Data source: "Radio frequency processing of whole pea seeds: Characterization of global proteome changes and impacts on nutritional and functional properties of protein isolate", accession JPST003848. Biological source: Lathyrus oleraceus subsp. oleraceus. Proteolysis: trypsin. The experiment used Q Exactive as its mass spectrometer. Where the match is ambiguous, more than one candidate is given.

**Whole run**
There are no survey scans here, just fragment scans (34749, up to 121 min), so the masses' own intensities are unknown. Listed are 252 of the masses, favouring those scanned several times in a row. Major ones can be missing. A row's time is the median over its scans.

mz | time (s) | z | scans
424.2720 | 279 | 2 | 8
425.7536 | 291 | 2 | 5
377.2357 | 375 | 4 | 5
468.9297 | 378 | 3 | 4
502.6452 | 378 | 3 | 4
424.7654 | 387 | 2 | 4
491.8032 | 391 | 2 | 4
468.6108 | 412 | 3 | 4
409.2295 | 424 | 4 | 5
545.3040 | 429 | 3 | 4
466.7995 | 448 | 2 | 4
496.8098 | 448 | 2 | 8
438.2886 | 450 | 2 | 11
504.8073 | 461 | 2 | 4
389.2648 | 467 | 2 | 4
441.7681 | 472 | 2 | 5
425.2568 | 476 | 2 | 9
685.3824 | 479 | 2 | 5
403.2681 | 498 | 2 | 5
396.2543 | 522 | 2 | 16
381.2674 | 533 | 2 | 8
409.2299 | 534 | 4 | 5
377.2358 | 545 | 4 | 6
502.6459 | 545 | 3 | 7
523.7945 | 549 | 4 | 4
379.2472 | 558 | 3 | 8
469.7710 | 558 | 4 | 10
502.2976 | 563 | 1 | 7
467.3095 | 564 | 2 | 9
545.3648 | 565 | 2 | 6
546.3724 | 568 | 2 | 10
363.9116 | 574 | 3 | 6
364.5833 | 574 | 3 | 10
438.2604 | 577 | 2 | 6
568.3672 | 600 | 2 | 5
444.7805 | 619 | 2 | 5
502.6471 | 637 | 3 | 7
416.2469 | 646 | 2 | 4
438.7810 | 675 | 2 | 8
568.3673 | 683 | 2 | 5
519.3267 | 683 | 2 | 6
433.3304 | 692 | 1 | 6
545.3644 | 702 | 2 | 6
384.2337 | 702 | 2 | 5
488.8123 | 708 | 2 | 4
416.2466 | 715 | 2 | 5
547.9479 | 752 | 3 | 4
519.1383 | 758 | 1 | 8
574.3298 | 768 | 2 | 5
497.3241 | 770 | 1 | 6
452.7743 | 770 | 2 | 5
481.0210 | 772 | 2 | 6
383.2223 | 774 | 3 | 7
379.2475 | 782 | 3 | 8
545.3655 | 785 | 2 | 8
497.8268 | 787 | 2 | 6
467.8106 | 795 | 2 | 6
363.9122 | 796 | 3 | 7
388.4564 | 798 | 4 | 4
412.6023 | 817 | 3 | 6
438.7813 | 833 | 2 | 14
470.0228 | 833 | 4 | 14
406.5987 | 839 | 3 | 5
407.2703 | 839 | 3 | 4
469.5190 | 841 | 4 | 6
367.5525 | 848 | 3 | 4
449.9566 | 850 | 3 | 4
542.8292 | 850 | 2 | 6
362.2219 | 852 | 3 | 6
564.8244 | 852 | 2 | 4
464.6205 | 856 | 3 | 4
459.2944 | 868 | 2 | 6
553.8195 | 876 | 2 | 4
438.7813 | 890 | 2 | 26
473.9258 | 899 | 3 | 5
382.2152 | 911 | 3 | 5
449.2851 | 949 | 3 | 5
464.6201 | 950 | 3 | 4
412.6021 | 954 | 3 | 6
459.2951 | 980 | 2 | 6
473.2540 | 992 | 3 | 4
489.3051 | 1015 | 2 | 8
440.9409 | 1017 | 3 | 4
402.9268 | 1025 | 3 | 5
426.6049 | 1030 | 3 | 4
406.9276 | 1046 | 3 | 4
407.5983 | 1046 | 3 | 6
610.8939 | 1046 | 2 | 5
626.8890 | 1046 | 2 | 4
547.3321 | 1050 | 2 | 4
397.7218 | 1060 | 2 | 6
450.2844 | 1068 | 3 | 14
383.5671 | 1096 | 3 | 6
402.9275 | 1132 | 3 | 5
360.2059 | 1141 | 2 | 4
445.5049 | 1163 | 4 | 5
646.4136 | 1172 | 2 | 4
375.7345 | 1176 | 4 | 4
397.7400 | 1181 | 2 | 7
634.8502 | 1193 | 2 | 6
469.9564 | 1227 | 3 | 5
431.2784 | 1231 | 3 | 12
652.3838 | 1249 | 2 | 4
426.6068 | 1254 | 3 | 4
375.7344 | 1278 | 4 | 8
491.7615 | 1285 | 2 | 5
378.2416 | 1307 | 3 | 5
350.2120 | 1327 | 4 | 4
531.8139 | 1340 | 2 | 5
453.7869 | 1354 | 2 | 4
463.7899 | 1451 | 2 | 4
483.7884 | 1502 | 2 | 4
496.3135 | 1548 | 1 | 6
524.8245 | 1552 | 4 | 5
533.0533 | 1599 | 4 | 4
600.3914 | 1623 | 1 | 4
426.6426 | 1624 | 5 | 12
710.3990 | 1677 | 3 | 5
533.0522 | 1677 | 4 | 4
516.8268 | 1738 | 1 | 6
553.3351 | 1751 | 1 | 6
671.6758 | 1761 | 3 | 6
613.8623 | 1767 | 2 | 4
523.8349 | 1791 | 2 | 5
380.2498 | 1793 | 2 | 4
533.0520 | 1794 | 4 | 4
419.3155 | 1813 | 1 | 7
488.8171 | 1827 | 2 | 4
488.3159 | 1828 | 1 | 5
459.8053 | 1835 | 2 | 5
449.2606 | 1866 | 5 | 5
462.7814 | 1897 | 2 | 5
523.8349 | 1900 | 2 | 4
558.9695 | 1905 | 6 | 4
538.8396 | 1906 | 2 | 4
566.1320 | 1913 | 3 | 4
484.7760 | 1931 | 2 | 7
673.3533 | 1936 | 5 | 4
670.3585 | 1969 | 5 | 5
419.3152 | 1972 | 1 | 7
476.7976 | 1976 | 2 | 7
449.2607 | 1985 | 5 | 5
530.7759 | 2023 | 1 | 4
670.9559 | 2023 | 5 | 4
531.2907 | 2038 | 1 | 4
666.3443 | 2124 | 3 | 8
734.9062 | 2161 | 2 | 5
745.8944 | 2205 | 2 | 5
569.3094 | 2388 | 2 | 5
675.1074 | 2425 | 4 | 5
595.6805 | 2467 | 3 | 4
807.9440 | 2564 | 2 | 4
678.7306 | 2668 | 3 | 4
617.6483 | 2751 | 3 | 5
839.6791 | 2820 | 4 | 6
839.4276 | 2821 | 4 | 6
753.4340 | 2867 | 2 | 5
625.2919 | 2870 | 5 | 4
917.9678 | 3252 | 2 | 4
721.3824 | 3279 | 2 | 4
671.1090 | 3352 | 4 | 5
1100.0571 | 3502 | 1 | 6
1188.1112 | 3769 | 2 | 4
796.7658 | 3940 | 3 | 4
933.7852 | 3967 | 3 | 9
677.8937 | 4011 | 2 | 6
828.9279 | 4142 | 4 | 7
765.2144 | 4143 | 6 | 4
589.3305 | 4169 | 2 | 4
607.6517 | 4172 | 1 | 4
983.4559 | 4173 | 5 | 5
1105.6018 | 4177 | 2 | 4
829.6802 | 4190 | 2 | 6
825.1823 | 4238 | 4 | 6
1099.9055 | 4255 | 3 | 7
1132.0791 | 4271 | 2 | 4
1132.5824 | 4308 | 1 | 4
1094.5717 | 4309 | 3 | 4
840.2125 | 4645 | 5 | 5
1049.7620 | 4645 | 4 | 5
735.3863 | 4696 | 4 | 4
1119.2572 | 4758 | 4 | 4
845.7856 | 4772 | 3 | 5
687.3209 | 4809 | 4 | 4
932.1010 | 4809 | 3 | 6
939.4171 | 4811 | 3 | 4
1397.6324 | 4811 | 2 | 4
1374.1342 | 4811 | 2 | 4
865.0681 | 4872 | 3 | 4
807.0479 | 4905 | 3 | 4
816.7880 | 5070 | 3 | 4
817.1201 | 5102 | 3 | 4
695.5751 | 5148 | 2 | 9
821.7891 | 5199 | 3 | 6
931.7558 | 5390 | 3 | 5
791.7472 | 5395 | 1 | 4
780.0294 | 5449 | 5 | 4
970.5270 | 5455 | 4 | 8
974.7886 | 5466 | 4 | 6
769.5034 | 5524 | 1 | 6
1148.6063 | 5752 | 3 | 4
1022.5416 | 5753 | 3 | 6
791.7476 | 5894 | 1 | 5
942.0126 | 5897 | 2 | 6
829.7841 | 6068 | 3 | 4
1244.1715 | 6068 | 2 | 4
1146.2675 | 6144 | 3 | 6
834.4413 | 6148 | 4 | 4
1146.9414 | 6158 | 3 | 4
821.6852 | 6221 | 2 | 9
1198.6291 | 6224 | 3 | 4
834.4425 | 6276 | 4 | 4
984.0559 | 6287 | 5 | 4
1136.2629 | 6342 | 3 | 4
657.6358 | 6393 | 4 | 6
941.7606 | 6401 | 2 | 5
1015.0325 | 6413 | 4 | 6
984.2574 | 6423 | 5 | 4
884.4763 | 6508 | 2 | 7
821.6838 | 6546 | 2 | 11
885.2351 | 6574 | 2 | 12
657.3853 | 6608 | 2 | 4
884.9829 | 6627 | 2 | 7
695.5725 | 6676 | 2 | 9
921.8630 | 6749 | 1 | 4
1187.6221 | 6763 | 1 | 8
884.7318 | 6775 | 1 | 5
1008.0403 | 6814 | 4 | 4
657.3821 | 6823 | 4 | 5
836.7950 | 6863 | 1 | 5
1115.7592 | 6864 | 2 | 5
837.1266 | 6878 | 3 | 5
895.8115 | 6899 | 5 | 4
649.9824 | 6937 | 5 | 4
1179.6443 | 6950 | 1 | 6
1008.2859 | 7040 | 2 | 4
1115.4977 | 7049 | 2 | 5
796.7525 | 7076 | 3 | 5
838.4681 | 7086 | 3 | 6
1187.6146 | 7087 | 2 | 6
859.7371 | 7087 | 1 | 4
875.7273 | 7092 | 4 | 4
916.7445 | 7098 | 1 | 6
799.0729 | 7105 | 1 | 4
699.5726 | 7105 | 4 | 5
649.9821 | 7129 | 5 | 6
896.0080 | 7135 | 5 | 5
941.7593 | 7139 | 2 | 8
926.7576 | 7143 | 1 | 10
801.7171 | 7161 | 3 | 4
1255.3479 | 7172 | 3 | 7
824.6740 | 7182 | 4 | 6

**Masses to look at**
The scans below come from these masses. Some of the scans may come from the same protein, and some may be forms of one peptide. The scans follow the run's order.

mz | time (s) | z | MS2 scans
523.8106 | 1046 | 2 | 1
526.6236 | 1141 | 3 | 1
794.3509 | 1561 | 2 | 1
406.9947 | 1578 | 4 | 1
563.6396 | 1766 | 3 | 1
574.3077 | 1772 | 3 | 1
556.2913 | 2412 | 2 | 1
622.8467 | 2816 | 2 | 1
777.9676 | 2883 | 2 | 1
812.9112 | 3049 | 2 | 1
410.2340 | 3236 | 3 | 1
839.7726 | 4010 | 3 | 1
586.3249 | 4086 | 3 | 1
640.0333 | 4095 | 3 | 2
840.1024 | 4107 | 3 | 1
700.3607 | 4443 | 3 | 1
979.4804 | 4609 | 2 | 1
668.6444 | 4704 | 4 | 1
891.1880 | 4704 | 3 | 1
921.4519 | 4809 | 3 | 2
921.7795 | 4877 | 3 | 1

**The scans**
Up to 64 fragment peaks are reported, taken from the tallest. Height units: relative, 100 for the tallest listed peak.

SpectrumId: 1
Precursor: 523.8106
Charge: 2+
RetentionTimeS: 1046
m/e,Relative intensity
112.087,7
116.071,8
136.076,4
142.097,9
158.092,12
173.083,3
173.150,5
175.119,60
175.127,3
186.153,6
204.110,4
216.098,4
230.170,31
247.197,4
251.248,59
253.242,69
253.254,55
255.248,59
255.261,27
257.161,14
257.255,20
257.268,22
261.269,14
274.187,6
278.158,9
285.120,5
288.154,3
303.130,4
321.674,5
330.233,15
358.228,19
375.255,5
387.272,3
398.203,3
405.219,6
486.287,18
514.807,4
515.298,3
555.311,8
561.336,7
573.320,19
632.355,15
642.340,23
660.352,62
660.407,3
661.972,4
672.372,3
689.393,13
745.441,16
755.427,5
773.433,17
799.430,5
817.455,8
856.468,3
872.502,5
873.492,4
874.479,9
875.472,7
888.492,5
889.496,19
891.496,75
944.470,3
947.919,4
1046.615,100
Sequence: [TMT6plex]-QQSSIVR (99%)
Source protein: Ribosomal protein L15 (KIW84_053305, A0A9D4WQ37)
Fragment assignments: 112.09 = imm. R-NH3, 158.09 = y1-NH3, 175.12 = y1, 230.17 = cleaved tag, 257.16 = y2-NH3, 274.19 = y2, 285.12 = QSS-H2O internal, 288.15 = SSI internal, 303.13 = QSS internal, 330.23 = a1, 358.23 = b1, 387.27 = y3, 486.29 = b2, 514.81 = prec-H2O 2+, 515.30 = prec-NH3 2+, 555.31 = b3-H2O, 561.34 = y5, 573.32 = b3, 632.36 = a4, 642.34 = b4-H2O, 660.35 = b4, 672.37 = y6-NH3, 689.39 = y6, 745.44 = a5, 755.43 = b5-H2O, 773.43 = b5, 872.50 = b6, 1046.62 = prec

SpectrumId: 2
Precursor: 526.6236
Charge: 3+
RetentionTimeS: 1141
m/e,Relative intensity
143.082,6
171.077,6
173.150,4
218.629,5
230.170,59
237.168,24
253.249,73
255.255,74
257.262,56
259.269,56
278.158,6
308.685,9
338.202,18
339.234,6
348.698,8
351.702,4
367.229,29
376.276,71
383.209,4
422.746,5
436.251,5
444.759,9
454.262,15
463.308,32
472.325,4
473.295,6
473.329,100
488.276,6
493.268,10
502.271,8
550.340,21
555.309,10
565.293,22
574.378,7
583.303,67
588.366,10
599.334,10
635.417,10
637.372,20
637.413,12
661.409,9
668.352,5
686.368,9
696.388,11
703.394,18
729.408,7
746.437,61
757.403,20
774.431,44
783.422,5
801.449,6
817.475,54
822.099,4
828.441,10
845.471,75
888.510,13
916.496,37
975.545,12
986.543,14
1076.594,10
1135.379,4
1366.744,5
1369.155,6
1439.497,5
Sequence: [TMT6plex]-HSELSGTSSSK[TMT6plex] (99%)
Source protein: Lectin (LECA, P02867)
Fragment assignments: 218.63 = b2-H2O 2+, 230.17 = cleaved tag, 339.23 = a1, 348.70 = b4 2+, 367.23 = b1, 376.28 = y1, 383.21 = b5-H2O 2+, 436.25 = b2-H2O, 454.26 = b2, 463.31 = y2, 550.34 = y3, 555.31 = a3, 565.29 = b3-H2O, 583.30 = b3, 637.37 = y4, 696.39 = b4, 783.42 = b5

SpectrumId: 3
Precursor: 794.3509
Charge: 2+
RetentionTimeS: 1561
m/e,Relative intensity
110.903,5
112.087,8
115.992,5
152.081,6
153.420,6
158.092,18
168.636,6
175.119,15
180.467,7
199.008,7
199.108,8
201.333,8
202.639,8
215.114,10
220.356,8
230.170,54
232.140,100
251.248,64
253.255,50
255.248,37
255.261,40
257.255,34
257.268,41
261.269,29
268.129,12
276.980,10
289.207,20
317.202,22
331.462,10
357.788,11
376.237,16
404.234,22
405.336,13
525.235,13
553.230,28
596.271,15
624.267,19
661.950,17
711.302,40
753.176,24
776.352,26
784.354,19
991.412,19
Sequence: [+229.1629]-SSC[+45.9877]ASTPTSGSDGR (90%)
Source protein: Uncharacterized protein (KIW84_044937, A0A9D4XHP6)
Fragment assignments: 112.09 = imm. R-NH3, 158.09 = y1-NH3, 175.12 = y1, 215.11 = y2-NH3, 230.17 = cleaved tag, 232.14 = y2, 289.21 = a1, 317.20 = b1, 376.24 = a2, 404.23 = b2, 525.24 = a3, 553.23 = b3, 596.27 = a4, 624.27 = b4, 711.30 = b5, 776.35 = y8

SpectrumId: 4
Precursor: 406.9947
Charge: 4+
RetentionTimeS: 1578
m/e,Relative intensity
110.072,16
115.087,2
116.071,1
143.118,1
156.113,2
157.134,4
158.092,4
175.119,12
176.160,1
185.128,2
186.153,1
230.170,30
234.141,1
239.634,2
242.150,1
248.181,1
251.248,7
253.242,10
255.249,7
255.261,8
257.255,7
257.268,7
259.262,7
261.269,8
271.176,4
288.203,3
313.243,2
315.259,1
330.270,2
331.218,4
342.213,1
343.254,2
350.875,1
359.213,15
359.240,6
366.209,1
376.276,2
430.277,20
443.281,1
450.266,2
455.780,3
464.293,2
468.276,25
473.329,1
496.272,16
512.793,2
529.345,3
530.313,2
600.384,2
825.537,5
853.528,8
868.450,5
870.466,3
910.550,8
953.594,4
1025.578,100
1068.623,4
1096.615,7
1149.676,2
Sequence: [TMT6plex]-EHK[TMT6plex]GDAVAAIR (99%)
Source protein: GRF-type domain-containing protein (KIW84_022095, A0A9D5B680)
Fragment assignments: 110.07 = imm. H, 157.13 = AI-CO internal, 158.09 = y1-NH3, 175.12 = y1, 185.13 = AI internal, 230.17 = cleaved tag, 239.63 = b2-H2O 2+, 242.15 = AVA internal, 271.18 = y2-NH3, 288.20 = y2, 331.22 = a1, 342.21 = y3-NH3, 359.21 = b1, 359.24 = y3, 366.21 = b6 3+, 430.28 = y4, 455.78 = b4 2+, 468.28 = a2, 496.27 = b2, 529.35 = y5, 530.31 = K[TMT6plex]GD internal, 600.38 = y6, 825.54 = a3, 853.53 = b3, 910.55 = b4, 1025.58 = b5, 1068.62 = a6, 1096.62 = b6

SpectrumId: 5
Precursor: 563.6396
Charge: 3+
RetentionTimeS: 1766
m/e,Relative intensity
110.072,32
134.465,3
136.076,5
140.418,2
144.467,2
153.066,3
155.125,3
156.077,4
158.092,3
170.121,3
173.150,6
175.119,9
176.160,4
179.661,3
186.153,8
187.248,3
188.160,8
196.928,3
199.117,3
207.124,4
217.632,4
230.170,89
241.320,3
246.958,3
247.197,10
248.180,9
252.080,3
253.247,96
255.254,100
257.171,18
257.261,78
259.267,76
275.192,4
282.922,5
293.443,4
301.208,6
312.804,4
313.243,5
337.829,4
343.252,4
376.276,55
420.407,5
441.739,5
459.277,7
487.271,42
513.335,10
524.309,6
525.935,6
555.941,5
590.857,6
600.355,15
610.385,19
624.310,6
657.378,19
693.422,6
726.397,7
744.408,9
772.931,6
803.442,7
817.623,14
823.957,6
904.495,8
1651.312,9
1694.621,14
Sequence: [TMT6plex]-AGEIGSSTM[Oxidation]PHK[TMT6plex] (99%)
Source protein: Adenylosuccinate lyase (KIW84_062847, A0A9D5A6E1)
Fragment assignments: 110.07 = imm. H, 230.17 = cleaved tag, 257.17 = y2 2+, 301.21 = b1, 376.28 = y1, 459.28 = a3, 487.27 = b3, 513.34 = y2, 600.36 = b4, 610.39 = y3, 657.38 = b5, 693.42 = y4-CH4SO, 726.40 = b6-H2O, 744.41 = b6

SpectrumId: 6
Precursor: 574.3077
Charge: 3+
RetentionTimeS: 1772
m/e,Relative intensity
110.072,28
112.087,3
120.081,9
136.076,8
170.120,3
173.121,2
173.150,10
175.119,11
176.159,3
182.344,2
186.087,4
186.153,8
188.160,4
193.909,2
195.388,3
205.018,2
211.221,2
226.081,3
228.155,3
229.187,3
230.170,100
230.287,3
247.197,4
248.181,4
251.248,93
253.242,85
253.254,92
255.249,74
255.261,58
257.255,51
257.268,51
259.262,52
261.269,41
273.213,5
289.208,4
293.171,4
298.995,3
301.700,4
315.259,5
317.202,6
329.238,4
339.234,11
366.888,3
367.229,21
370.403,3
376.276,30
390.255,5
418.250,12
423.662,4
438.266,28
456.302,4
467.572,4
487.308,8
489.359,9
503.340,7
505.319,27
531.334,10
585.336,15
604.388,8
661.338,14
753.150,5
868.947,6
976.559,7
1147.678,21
Sequence: [TMT6plex]-HAFSGGQDSVEK[TMT6plex] selected as M+1 (99%)
Source protein: Tryptophan--tRNA ligase, cytoplasmic (KIW84_046313, A0A9D4XMT4)
Fragment assignments: 110.07 = imm. H, 120.08 = imm. F, 230.17 = cleaved tag, 293.17 = b3 2+, 339.23 = a1, 367.23 = b1, 376.28 = y1, 438.27 = b2, 487.31 = y2-H2O, 505.32 = y2, 585.34 = b3, 604.39 = y3

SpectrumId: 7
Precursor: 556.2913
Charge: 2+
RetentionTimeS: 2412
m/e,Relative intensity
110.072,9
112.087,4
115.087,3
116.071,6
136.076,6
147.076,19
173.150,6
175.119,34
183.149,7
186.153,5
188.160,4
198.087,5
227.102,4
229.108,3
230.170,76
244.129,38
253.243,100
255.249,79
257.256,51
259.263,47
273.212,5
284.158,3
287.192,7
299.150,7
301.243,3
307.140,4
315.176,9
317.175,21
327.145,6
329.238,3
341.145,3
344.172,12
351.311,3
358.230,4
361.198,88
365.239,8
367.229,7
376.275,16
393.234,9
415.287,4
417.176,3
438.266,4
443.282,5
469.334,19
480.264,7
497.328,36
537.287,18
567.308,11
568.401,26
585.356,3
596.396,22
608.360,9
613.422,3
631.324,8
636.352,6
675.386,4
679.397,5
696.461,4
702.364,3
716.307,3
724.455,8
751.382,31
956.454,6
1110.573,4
Sequence: [TMT6plex]-YSGVDWR (99%)
Source protein: Eukaryotic translation initiation factor 3 subunit D (KIW84_030647, A0A9D4XPX7)
Fragment assignments: 112.09 = imm. R-NH3, 136.08 = imm. Y, 175.12 = y1, 230.17 = cleaved tag, 244.13 = SGV internal, 344.17 = y2-NH3, 361.20 = y2, 365.24 = a1, 393.23 = b1, 480.26 = b2, 537.29 = b3, 608.36 = a4, 636.35 = b4, 751.38 = b5

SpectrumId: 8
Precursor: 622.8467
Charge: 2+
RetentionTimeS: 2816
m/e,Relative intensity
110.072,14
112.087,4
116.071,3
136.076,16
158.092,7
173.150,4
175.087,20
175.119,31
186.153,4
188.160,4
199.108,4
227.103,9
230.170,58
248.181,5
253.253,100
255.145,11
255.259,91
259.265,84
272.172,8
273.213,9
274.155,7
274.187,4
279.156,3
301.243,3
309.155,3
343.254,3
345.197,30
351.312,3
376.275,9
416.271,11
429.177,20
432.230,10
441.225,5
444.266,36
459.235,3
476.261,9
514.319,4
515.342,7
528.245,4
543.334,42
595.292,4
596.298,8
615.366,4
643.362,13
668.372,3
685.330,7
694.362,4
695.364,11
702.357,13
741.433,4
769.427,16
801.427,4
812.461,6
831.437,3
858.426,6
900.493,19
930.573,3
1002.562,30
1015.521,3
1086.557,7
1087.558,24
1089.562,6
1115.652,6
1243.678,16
Sequence: [TMT6plex]-DVVPEW[Oxidation]VR (90%)
Source protein: Lectin (LECA, P02867)
Fragment assignments: 112.09 = imm. R-NH3, 158.09 = y1-NH3, 175.12 = y1, 230.17 = cleaved tag, 274.19 = y2, 345.20 = b1, 416.27 = a2, 429.18 = PEW[Oxidation] internal, 444.27 = b2, 459.24 = y3-NH3, 476.26 = y3, 515.34 = a3, 528.25 = VPEW[Oxidation] internal, 543.33 = b3, 685.33 = y5-NH3, 702.36 = y5, 741.43 = a5, 769.43 = b5, 801.43 = y6, 900.49 = y7

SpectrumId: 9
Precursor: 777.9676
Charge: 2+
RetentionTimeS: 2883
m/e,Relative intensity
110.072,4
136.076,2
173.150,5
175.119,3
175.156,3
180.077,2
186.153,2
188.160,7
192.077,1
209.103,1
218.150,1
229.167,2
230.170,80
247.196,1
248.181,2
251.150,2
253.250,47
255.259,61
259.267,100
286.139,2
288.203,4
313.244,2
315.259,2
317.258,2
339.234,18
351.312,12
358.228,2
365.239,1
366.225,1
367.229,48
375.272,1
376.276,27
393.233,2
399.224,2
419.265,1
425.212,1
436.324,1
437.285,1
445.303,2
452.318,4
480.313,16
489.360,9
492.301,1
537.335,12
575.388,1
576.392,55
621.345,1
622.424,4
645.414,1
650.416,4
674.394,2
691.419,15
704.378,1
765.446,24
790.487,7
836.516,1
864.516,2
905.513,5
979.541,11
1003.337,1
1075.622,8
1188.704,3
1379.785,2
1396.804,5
Sequence: [TMT6plex]-HIGIDVN[Deamidated]SIK[TMT6plex] (99%)
Source protein: Lectin (LECA, P02867)
Fragment assignments: 110.07 = imm. H, 230.17 = cleaved tag, 286.14 = GID internal, 339.23 = a1, 367.23 = b1, 376.28 = y1, 399.22 = IGID internal, 452.32 = a2, 480.31 = b2, 489.36 = y2, 537.34 = b3, 576.39 = y3, 622.42 = a4, 650.42 = b4, 674.39 = y4-NH3, 691.42 = y4, 765.45 = b5, 790.49 = y5, 836.52 = a6, 864.52 = b6, 905.51 = y6, 979.54 = b7, 1075.62 = y8, 1188.70 = y9

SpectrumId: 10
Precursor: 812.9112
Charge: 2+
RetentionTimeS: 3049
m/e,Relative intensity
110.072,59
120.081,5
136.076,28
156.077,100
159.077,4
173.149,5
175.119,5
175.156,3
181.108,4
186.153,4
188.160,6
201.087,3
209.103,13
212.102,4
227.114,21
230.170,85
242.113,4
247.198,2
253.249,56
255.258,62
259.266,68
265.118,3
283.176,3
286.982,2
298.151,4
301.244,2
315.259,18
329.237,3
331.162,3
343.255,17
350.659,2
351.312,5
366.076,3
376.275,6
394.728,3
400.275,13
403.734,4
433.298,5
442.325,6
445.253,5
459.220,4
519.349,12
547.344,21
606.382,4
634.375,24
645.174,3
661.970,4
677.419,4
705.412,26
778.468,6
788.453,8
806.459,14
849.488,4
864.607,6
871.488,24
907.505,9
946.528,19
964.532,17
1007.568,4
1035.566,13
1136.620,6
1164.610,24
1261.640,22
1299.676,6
Sequence: [TMT6plex]-IGFSATTGAEYAAH (99%)
Source protein: Lectin (LECA, P02867)
Fragment assignments: 110.07 = imm. H, 120.08 = imm. F, 136.08 = imm. Y, 156.08 = y1, 159.08 = SA internal, 201.09 = AE internal, 209.10 = y2-H2O, 227.11 = y2, 230.17 = cleaved tag, 298.15 = y3, 315.26 = a1, 331.16 = ATTG internal, 343.26 = b1, 350.66 = y7-H2O 2+, 400.28 = b2, 519.35 = a3, 547.34 = b3, 606.38 = a4, 634.38 = b4, 677.42 = a5, 705.41 = b5, 778.47 = a6, 788.45 = b6-H2O, 806.46 = b6, 907.51 = b7, 946.53 = b8-H2O, 964.53 = b8, 1007.57 = a9, 1035.57 = b9, 1136.62 = a10, 1164.61 = b10

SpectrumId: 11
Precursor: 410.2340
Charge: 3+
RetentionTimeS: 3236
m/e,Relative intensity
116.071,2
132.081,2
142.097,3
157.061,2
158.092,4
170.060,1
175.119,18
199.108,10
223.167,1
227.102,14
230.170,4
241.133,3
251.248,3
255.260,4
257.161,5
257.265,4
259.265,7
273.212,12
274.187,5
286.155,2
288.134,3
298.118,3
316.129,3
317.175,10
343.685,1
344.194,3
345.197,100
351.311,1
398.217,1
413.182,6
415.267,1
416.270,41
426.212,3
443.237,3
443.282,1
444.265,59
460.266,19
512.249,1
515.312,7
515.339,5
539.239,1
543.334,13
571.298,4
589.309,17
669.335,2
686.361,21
Compared with scan 8, the neutral mass is about 16.00 Da lighter. Recurring here: that scan's b1, b2, b3, y1 and y2. Shifted by that mass: scan 8's y3 to 460.27, y5 to 686.36.
Sequence: [TMT6plex]-DVVPEWVR (99%)
Source protein: Lectin (LECA, P02867)
Fragment assignments: 158.09 = y1-NH3, 175.12 = y1, 199.11 = PE-CO internal, 227.10 = PE internal, 230.17 = cleaved tag, 257.16 = y2-NH3, 274.19 = y2, 286.16 = y4-H2O 2+, 288.13 = EW-CO internal, 298.12 = EW-H2O internal, 316.13 = EW internal, 343.69 = y5 2+, 345.20 = b1, 413.18 = PEW internal, 416.27 = a2, 443.24 = y3-NH3, 444.27 = b2, 460.27 = y3, 512.25 = VPEW internal, 515.34 = a3, 543.33 = b3, 571.30 = y4-H2O, 589.31 = y4, 669.34 = y5-NH3, 686.36 = y5

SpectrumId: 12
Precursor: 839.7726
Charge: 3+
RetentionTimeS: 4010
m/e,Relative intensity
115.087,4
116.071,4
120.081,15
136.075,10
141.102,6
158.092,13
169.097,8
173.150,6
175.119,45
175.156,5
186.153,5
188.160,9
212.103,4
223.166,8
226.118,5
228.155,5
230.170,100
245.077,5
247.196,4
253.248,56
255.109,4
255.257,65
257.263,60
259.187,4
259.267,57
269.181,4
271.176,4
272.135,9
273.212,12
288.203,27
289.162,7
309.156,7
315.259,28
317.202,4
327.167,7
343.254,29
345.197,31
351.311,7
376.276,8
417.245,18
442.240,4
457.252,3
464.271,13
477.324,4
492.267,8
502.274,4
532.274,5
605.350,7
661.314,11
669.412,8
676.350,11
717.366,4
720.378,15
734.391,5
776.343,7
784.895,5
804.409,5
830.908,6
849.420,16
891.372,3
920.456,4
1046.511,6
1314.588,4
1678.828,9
Sequence: [TMT6plex]-FSPDQQNLIFQGDGYTTK[TMT6plex] (90%)
Source protein: Lectin (LECA, P02867)
Fragment assignments: 120.08 = imm. F, 136.08 = imm. Y, 230.17 = cleaved tag, 376.28 = y1, 464.27 = b2, 477.32 = y2, 676.35 = b4, 804.41 = b5, 1046.51 = b7

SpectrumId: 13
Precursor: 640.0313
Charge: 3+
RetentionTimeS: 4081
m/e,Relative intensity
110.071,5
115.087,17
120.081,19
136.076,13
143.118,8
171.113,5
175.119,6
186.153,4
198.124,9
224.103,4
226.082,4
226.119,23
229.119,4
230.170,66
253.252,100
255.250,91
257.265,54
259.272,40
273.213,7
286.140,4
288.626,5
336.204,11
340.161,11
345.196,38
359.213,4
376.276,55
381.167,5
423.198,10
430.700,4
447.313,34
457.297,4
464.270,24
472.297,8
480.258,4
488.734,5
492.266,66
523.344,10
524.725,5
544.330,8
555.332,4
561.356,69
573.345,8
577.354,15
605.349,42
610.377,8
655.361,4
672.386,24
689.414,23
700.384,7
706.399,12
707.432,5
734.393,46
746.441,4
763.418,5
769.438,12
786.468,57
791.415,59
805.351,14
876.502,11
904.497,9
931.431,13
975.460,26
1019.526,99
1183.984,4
Sequence: [TMT6plex]-DFIEGLDIPQNAK[TMT6plex] (99%)
Source protein: Adenylosuccinate lyase (KIW84_062847, A0A9D5A6E1)
Fragment assignments: 120.08 = imm. F, 143.12 = GL-CO internal, 171.11 = GL internal, 198.12 = PQ-CO internal, 226.12 = PQ internal, 229.12 = LD internal, 230.17 = cleaved tag, 286.14 = GLD internal, 340.16 = PQN internal, 345.20 = b1, 376.28 = y1, 447.31 = y2, 464.27 = a2, 492.27 = b2, 544.33 = y3-NH3, 555.33 = y8-H2O 2+, 561.36 = y3, 577.35 = a3, 605.35 = b3, 672.39 = y4-NH3, 689.41 = y4, 706.40 = a4, 734.39 = b4, 763.42 = a5, 769.44 = y5-NH3, 786.47 = y5, 791.42 = b5, 876.50 = a6, 904.50 = b6, 1019.53 = b7

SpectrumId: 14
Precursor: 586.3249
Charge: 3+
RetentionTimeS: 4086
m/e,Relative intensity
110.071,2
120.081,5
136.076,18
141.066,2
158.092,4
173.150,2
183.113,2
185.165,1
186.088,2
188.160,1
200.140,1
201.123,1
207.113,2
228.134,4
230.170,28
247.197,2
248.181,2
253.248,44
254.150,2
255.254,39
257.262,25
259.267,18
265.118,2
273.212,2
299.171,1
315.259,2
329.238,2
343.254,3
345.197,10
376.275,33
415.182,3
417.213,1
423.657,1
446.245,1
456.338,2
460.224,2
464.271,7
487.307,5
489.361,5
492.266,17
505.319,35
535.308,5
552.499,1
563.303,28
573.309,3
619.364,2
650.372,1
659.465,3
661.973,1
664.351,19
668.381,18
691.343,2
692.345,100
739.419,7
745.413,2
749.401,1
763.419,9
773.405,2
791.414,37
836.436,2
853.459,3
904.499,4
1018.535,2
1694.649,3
Sequence: [TMT6plex]-DFAEVLNAYEK[TMT6plex] (99%)
Source protein: Tryptophan--tRNA ligase, cytoplasmic (KIW84_046313, A0A9D4XMT4)
Fragment assignments: 120.08 = imm. F, 136.08 = imm. Y, 158.09 = NA-CO internal, 186.09 = NA internal, 200.14 = LN-CO internal, 228.13 = LN internal, 230.17 = cleaved tag, 299.17 = LNA internal, 345.20 = b1, 376.28 = y1, 464.27 = a2, 487.31 = y2-H2O, 492.27 = b2, 505.32 = y2, 535.31 = a3, 563.30 = b3, 650.37 = y3-H2O, 664.35 = a4, 668.38 = y3, 692.35 = b4, 739.42 = y4, 763.42 = a5, 773.41 = b5-H2O, 791.41 = b5, 836.44 = y5-NH3, 853.46 = y5, 904.50 = b6, 1018.54 = b7

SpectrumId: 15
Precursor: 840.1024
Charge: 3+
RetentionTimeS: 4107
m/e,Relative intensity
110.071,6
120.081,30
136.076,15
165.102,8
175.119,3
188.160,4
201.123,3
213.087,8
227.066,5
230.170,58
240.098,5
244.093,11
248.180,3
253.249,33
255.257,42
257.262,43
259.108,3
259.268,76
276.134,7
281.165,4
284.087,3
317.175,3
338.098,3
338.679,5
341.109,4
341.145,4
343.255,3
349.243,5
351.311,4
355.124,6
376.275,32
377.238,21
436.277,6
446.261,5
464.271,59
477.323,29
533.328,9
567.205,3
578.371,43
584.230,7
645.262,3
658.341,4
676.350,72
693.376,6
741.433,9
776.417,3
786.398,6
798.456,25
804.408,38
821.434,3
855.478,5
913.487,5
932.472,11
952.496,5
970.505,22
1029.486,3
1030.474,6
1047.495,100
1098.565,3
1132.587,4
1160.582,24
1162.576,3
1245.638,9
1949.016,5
Against scan 12, the neutral mass is about 0.99 Da heavier. Shared peaks include that scan's b2, b4, b5, y1 and y2. Shifted by that mass: that scan's b7 to 1047.50.
Sequence: [TMT6plex]-FSPDQQN[Deamidated]LIFQGDGYTTK[TMT6plex] (99%)
Source protein: Lectin (LECA, P02867)
Fragment assignments: 120.08 = imm. F, 136.08 = imm. Y, 213.09 = PD internal, 230.17 = cleaved tag, 244.09 = DQ internal, 276.13 = FQ internal, 341.15 = PDQ internal, 349.24 = a1, 376.28 = y1, 377.24 = b1, 436.28 = a2, 446.26 = b2-H2O, 464.27 = b2, 477.32 = y2, 533.33 = a3, 578.37 = y3, 584.23 = PDQQN[Deamidated] internal, 658.34 = b4-H2O, 676.35 = b4, 741.43 = y4, 776.42 = a5, 786.40 = b5-H2O, 798.46 = y5, 804.41 = b5, 913.49 = y6, 932.47 = b6, 952.50 = y7-H2O, 970.51 = y7, 1029.49 = b7-H2O, 1030.47 = b7-NH3, 1047.50 = b7, 1098.57 = y8, 1132.59 = a8, 1160.58 = b8, 1245.64 = y9

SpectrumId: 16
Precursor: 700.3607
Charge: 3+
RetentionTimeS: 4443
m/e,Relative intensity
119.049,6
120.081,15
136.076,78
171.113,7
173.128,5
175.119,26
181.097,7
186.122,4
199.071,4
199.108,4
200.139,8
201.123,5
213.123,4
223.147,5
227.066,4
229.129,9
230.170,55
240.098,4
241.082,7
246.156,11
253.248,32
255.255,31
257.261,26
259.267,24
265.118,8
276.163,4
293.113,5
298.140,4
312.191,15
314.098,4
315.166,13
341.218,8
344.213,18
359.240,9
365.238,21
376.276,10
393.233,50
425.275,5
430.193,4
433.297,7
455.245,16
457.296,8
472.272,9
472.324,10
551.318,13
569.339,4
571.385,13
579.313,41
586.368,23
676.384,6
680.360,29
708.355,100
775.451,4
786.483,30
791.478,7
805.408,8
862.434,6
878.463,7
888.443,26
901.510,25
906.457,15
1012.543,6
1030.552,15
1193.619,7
Sequence: [TMT6plex]-YWEPTYEDSLNLIAR (99%)
Source protein: Citrate synthase (KIW84_013593, A0A9D5GYC5)
Fragment assignments: 136.08 = imm. Y, 171.11 = PT-CO internal, 173.13 = SL-CO internal, 175.12 = y1, 181.10 = PT-H2O internal, 199.11 = PT internal, 201.12 = SL internal, 229.13 = y2-NH3, 230.17 = cleaved tag, 246.16 = y2, 265.12 = TY internal, 293.11 = YE internal, 315.17 = SLN internal, 341.22 = LNL internal, 359.24 = y3, 365.24 = a1, 393.23 = b1, 430.19 = DSLN internal, 472.32 = y4, 551.32 = a2, 569.34 = y5-NH3, 579.31 = b2, 586.37 = y5, 680.36 = a3, 708.36 = b3, 786.48 = y7, 805.41 = b4, 878.46 = a5, 888.44 = b5-H2O, 901.51 = y8, 906.46 = b5, 1012.54 = y9-H2O, 1030.55 = y9, 1193.62 = y10

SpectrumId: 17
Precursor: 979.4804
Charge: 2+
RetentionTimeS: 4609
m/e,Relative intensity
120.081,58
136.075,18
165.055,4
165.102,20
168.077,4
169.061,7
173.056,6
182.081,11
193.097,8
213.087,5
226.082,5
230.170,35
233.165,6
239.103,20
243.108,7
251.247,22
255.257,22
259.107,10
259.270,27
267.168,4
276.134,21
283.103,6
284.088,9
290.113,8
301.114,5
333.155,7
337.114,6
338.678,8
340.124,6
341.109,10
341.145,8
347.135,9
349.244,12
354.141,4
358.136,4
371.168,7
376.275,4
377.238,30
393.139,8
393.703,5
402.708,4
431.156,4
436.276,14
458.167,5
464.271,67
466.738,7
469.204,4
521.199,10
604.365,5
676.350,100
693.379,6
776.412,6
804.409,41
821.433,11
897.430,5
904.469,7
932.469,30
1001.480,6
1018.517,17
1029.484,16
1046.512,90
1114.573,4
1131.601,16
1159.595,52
Against scan 12, this peptide measures about 559.35 Da lighter. The peaks in common include scan 12's b2, b4, b5 and b7.
Sequence: [TMT6plex]-FSPDQQNLIFQGDGY (99%)
Source protein: Lectin (LECA, P02867)
Fragment assignments: 120.08 = imm. F, 136.08 = imm. Y, 173.06 = GD internal, 182.08 = y1, 213.09 = PD internal, 230.17 = cleaved tag, 239.10 = y2, 243.11 = QN internal, 276.13 = FQ internal, 301.11 = QGD internal, 333.16 = FQG internal, 341.15 = PDQ internal, 349.24 = a1, 358.14 = QGDG internal, 371.17 = QQN internal, 377.24 = b1, 393.14 = y4-H2O, 436.28 = a2, 464.27 = b2, 469.20 = PDQQ internal, 521.20 = y5-H2O, 676.35 = b4, 776.41 = a5, 804.41 = b5, 904.47 = a6, 932.47 = b6, 1018.52 = a7, 1029.48 = b7-NH3, 1046.51 = b7, 1131.60 = a8, 1159.60 = b8

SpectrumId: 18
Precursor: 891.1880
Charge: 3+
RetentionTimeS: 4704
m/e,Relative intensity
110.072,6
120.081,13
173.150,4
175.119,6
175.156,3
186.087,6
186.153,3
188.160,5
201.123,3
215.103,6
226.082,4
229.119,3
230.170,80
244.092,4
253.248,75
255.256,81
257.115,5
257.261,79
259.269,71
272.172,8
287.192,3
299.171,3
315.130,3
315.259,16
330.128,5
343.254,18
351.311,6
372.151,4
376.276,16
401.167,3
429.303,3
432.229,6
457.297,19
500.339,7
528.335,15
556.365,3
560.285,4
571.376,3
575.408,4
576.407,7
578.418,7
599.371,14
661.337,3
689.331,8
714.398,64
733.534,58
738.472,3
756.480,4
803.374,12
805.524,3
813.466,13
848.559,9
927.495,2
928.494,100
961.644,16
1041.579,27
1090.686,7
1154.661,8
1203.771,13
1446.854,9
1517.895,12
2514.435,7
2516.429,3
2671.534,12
Sequence: [TMT6plex]-INAADVDIIANELELDK[TMT6plex]K[TMT6plex] (99%)
Source protein: GRF-type domain-containing protein (KIW84_022095, A0A9D5B680)
Fragment assignments: 186.09 = NA internal, 201.12 = DI-CO internal, 215.10 = DV internal, 226.08 = NE-H2O internal, 229.12 = DI internal, 230.17 = cleaved tag, 244.09 = NE internal, 299.17 = IAN internal, 315.13 = ANE internal, 315.26 = a1, 330.13 = DVD internal, 343.25 = b1, 372.15 = NAAD internal, 376.28 = y1, 401.17 = ADVD internal, 429.30 = a2, 457.30 = b2, 500.34 = a3, 528.34 = b3, 571.38 = a4, 599.37 = b4, 714.40 = b5, 733.53 = y2, 813.47 = b6, 848.56 = y3, 928.49 = b7, 961.64 = y4, 1041.58 = b8, 1090.69 = y5, 1154.66 = b9, 1203.77 = y6, 1446.85 = y8, 1517.90 = y9, 2671.53 = prec

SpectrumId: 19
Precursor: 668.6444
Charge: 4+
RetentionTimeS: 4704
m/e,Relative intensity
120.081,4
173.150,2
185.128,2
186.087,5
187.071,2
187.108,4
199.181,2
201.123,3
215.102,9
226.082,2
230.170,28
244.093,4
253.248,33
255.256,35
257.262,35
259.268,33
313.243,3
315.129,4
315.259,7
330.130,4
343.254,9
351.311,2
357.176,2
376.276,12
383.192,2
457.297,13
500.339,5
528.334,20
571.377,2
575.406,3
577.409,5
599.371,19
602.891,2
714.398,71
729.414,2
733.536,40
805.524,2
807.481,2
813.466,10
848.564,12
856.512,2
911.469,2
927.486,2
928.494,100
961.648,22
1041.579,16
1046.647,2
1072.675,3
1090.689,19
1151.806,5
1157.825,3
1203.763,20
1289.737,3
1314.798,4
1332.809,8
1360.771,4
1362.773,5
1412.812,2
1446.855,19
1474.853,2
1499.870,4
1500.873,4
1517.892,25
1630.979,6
Same neutral mass as scan 18, at another charge and at about the same time. Recurring here: that scan's y1, y2, y3, y4, y5, y6, y8 and y9.
Sequence: [TMT6plex]-INAADVDIIANELELDK[TMT6plex]K[TMT6plex] (99%)
Source protein: GRF-type domain-containing protein (KIW84_022095, A0A9D5B680)
Fragment assignments: 185.13 = IA internal, 186.09 = NA internal, 187.07 = AD internal, 187.11 = DV-CO internal, 215.10 = DV internal, 226.08 = NE-H2O internal, 230.17 = cleaved tag, 244.09 = NE internal, 315.13 = ANE internal, 315.26 = a1, 330.13 = DVD internal, 343.25 = b1, 357.18 = NEL internal, 376.28 = y1, 457.30 = b2, 500.34 = a3, 528.33 = b3, 571.38 = a4, 599.37 = b4, 714.40 = b5, 733.54 = y2, 807.48 = y10-NH3 2+, 813.47 = b6, 848.56 = y3, 911.47 = b7-NH3, 928.49 = b7, 961.65 = y4, 1041.58 = b8, 1072.68 = y5-H2O, 1090.69 = y5, 1203.76 = y6, 1314.80 = y7-H2O, 1332.81 = y7, 1446.86 = y8, 1500.87 = y9-NH3, 1517.89 = y9, 1630.98 = y10

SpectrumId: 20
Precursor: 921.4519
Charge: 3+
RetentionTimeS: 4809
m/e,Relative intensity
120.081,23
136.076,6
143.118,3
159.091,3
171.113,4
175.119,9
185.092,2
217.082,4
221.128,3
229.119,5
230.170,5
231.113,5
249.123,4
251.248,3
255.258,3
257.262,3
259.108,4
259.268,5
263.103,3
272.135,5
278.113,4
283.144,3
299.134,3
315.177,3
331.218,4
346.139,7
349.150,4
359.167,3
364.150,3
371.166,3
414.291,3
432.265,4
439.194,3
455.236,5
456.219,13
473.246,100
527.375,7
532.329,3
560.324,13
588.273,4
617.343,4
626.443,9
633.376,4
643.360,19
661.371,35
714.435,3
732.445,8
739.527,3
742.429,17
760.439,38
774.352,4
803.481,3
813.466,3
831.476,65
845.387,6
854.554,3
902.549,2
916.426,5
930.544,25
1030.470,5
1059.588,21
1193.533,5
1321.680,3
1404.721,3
Sequence: [TMT6plex]-TTQTVAVEFDTFYNAAWDPSNR (99%)
Source protein: Lectin (LECA, P02867)
Fragment assignments: 120.08 = imm. F, 136.08 = imm. Y, 143.12 = VA-CO internal, 159.09 = imm. W, 171.11 = VA internal, 175.12 = y1, 185.09 = PS internal, 217.08 = DT internal, 221.13 = TF-CO internal, 229.12 = VE internal, 230.17 = cleaved tag, 231.11 = TF-H2O internal, 249.12 = TF internal, 263.10 = FD internal, 272.14 = y2-NH3, 278.11 = YN internal, 299.13 = PSN internal, 331.22 = b1, 346.14 = FDT-H2O internal, 349.15 = YNA internal, 359.17 = y3-NH3, 364.15 = FDT internal, 432.27 = b2, 455.24 = y4-H2O, 456.22 = y4-NH3, 473.25 = y4, 532.33 = a3, 560.32 = b3, 588.27 = y5, 633.38 = a4, 643.36 = b4-H2O, 661.37 = b4, 732.45 = a5, 742.43 = b5-H2O, 760.44 = b5, 774.35 = y6, 803.48 = a6, 813.47 = b6-H2O, 831.48 = b6, 845.39 = y7, 902.55 = a7, 916.43 = y8, 930.54 = b7, 1030.47 = y9, 1059.59 = b8, 1193.53 = y10, 1321.68 = b10, 1404.72 = b11-H2O

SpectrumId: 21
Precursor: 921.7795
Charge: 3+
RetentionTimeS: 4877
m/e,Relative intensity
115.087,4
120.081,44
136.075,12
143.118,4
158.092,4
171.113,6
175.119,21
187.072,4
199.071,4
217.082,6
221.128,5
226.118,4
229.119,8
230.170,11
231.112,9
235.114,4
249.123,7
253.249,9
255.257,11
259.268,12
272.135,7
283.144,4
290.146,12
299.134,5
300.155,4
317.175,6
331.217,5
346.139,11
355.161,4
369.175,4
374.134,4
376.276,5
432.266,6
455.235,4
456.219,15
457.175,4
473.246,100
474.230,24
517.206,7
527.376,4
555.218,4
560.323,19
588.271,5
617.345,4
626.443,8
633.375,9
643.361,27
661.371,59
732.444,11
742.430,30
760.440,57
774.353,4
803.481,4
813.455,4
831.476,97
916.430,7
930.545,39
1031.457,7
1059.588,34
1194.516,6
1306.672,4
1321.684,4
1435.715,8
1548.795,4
Compared with scan 20, this peptide measures about 0.98 Da heavier. Recurring here: scan 20's b7, b8, b10, y1, y4, y5, y6 and y8. Moved by the same mass: that scan's y9 to 1031.46, y10 to 1194.52.
Sequence: [TMT6plex]-TTQTVAVEFDTFYN[Deamidated]AAWDPSNR (98%)
Source protein: Lectin (LECA, P02867)
Fragment assignments: 120.08 = imm. F, 136.08 = imm. Y, 143.12 = VA-CO internal, 158.09 = y1-NH3, 171.11 = VA internal, 175.12 = y1, 187.07 = N[Deamidated]A internal, 199.07 = DT-H2O internal, 217.08 = DT internal, 221.13 = TF-CO internal, 229.12 = VE internal, 230.17 = cleaved tag, 231.11 = TF-H2O internal, 249.12 = TF internal, 272.14 = y2-NH3, 299.13 = PSN internal, 300.16 = AVE internal, 331.22 = b1, 432.27 = b2, 455.24 = y4-H2O, 456.22 = y4-NH3, 473.25 = y4, 560.32 = b3, 588.27 = y5, 633.38 = a4, 643.36 = b4-H2O, 661.37 = b4, 732.44 = a5, 742.43 = b5-H2O, 760.44 = b5, 774.35 = y6, 803.48 = a6, 831.48 = b6, 916.43 = y8, 930.55 = b7, 1031.46 = y9, 1059.59 = b8, 1194.52 = y10, 1321.68 = b10

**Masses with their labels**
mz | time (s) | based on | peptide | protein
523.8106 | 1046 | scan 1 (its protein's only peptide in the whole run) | [TMT6plex]-QQSSIVR | Ribosomal protein L15 (A0A9D4WQ37) (rests on one peptide)
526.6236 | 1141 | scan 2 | [TMT6plex]-HSELSGTSSSK[TMT6plex] | LECA
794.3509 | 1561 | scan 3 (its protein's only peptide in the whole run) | [+229.1629]-SSC[+45.9877]ASTPTSGSDGR | Uncharacterized protein (A0A9D4XHP6) (rests on one peptide)
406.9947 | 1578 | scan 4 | [TMT6plex]-EHK[TMT6plex]GDAVAAIR | GRF-type domain-containing protein (A0A9D5B680)
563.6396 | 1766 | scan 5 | [TMT6plex]-AGEIGSSTM[Oxidation]PHK[TMT6plex] | Adenylosuccinate lyase (A0A9D5A6E1)
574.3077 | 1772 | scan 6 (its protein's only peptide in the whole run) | [TMT6plex]-HAFSGGQDSVEK[TMT6plex] selected as M+1 | Tryptophan--tRNA ligase, cytoplasmic (A0A9D4XMT4) (rests on one peptide)
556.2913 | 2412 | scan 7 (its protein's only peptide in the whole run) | [TMT6plex]-YSGVDWR | Eukaryotic translation initiation factor 3 subunit D (A0A9D4XPX7) (rests on one peptide)
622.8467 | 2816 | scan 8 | [TMT6plex]-DVVPEW[Oxidation]VR | LECA
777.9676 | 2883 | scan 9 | [TMT6plex]-HIGIDVN[Deamidated]SIK[TMT6plex] | LECA
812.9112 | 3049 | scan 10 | [TMT6plex]-IGFSATTGAEYAAH | LECA
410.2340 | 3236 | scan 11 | [TMT6plex]-DVVPEWVR | LECA
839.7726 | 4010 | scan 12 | [TMT6plex]-FSPDQQNLIFQGDGYTTK[TMT6plex] | LECA
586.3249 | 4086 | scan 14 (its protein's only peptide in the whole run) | [TMT6plex]-DFAEVLNAYEK[TMT6plex] | Tryptophan--tRNA ligase, cytoplasmic (A0A9D4XMT4) (rests on one peptide)
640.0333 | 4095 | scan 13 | [TMT6plex]-DFIEGLDIPQNAK[TMT6plex] | Adenylosuccinate lyase (A0A9D5A6E1)
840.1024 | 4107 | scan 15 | [TMT6plex]-FSPDQQN[Deamidated]LIFQGDGYTTK[TMT6plex] | LECA
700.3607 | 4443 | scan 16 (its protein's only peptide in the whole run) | [TMT6plex]-YWEPTYEDSLNLIAR | Citrate synthase (A0A9D5GYC5) (rests on one peptide)
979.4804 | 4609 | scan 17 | [TMT6plex]-FSPDQQNLIFQGDGY | LECA
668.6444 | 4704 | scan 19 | [TMT6plex]-INAADVDIIANELELDK[TMT6plex]K[TMT6plex] | GRF-type domain-containing protein (A0A9D5B680)
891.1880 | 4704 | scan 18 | [TMT6plex]-INAADVDIIANELELDK[TMT6plex]K[TMT6plex] | GRF-type domain-containing protein (A0A9D5B680)
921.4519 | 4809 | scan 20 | [TMT6plex]-TTQTVAVEFDTFYNAAWDPSNR | LECA
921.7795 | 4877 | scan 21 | [TMT6plex]-TTQTVAVEFDTFYN[Deamidated]AAWDPSNR | LECA

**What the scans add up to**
- Scans 2, 8, 9, 10, 11, 12, 15, 17, 20 and 21: 7 peptides of Lectin (LECA, P02867). These scans cover residues 41-58, 142-163, 166-175, 231-252 and 260-270 of its 275 residues.
- Scans 4, 18 and 19: 2 peptides of GRF-type domain-containing protein (KIW84_022095, A0A9D5B680). These scans cover residues 128-145 and 153-163 of its 167 residues.
- Scans 5 and 13: 2 peptides of Adenylosuccinate lyase (KIW84_062847, A0A9D5A6E1). These scans cover residues 344-355 and 475-487 of its 521 residues.
- Scans 6 and 14: 2 peptides of Tryptophan--tRNA ligase, cytoplasmic (KIW84_046313, A0A9D4XMT4). These scans cover residues 74-84 and 305-316 of its 401 residues.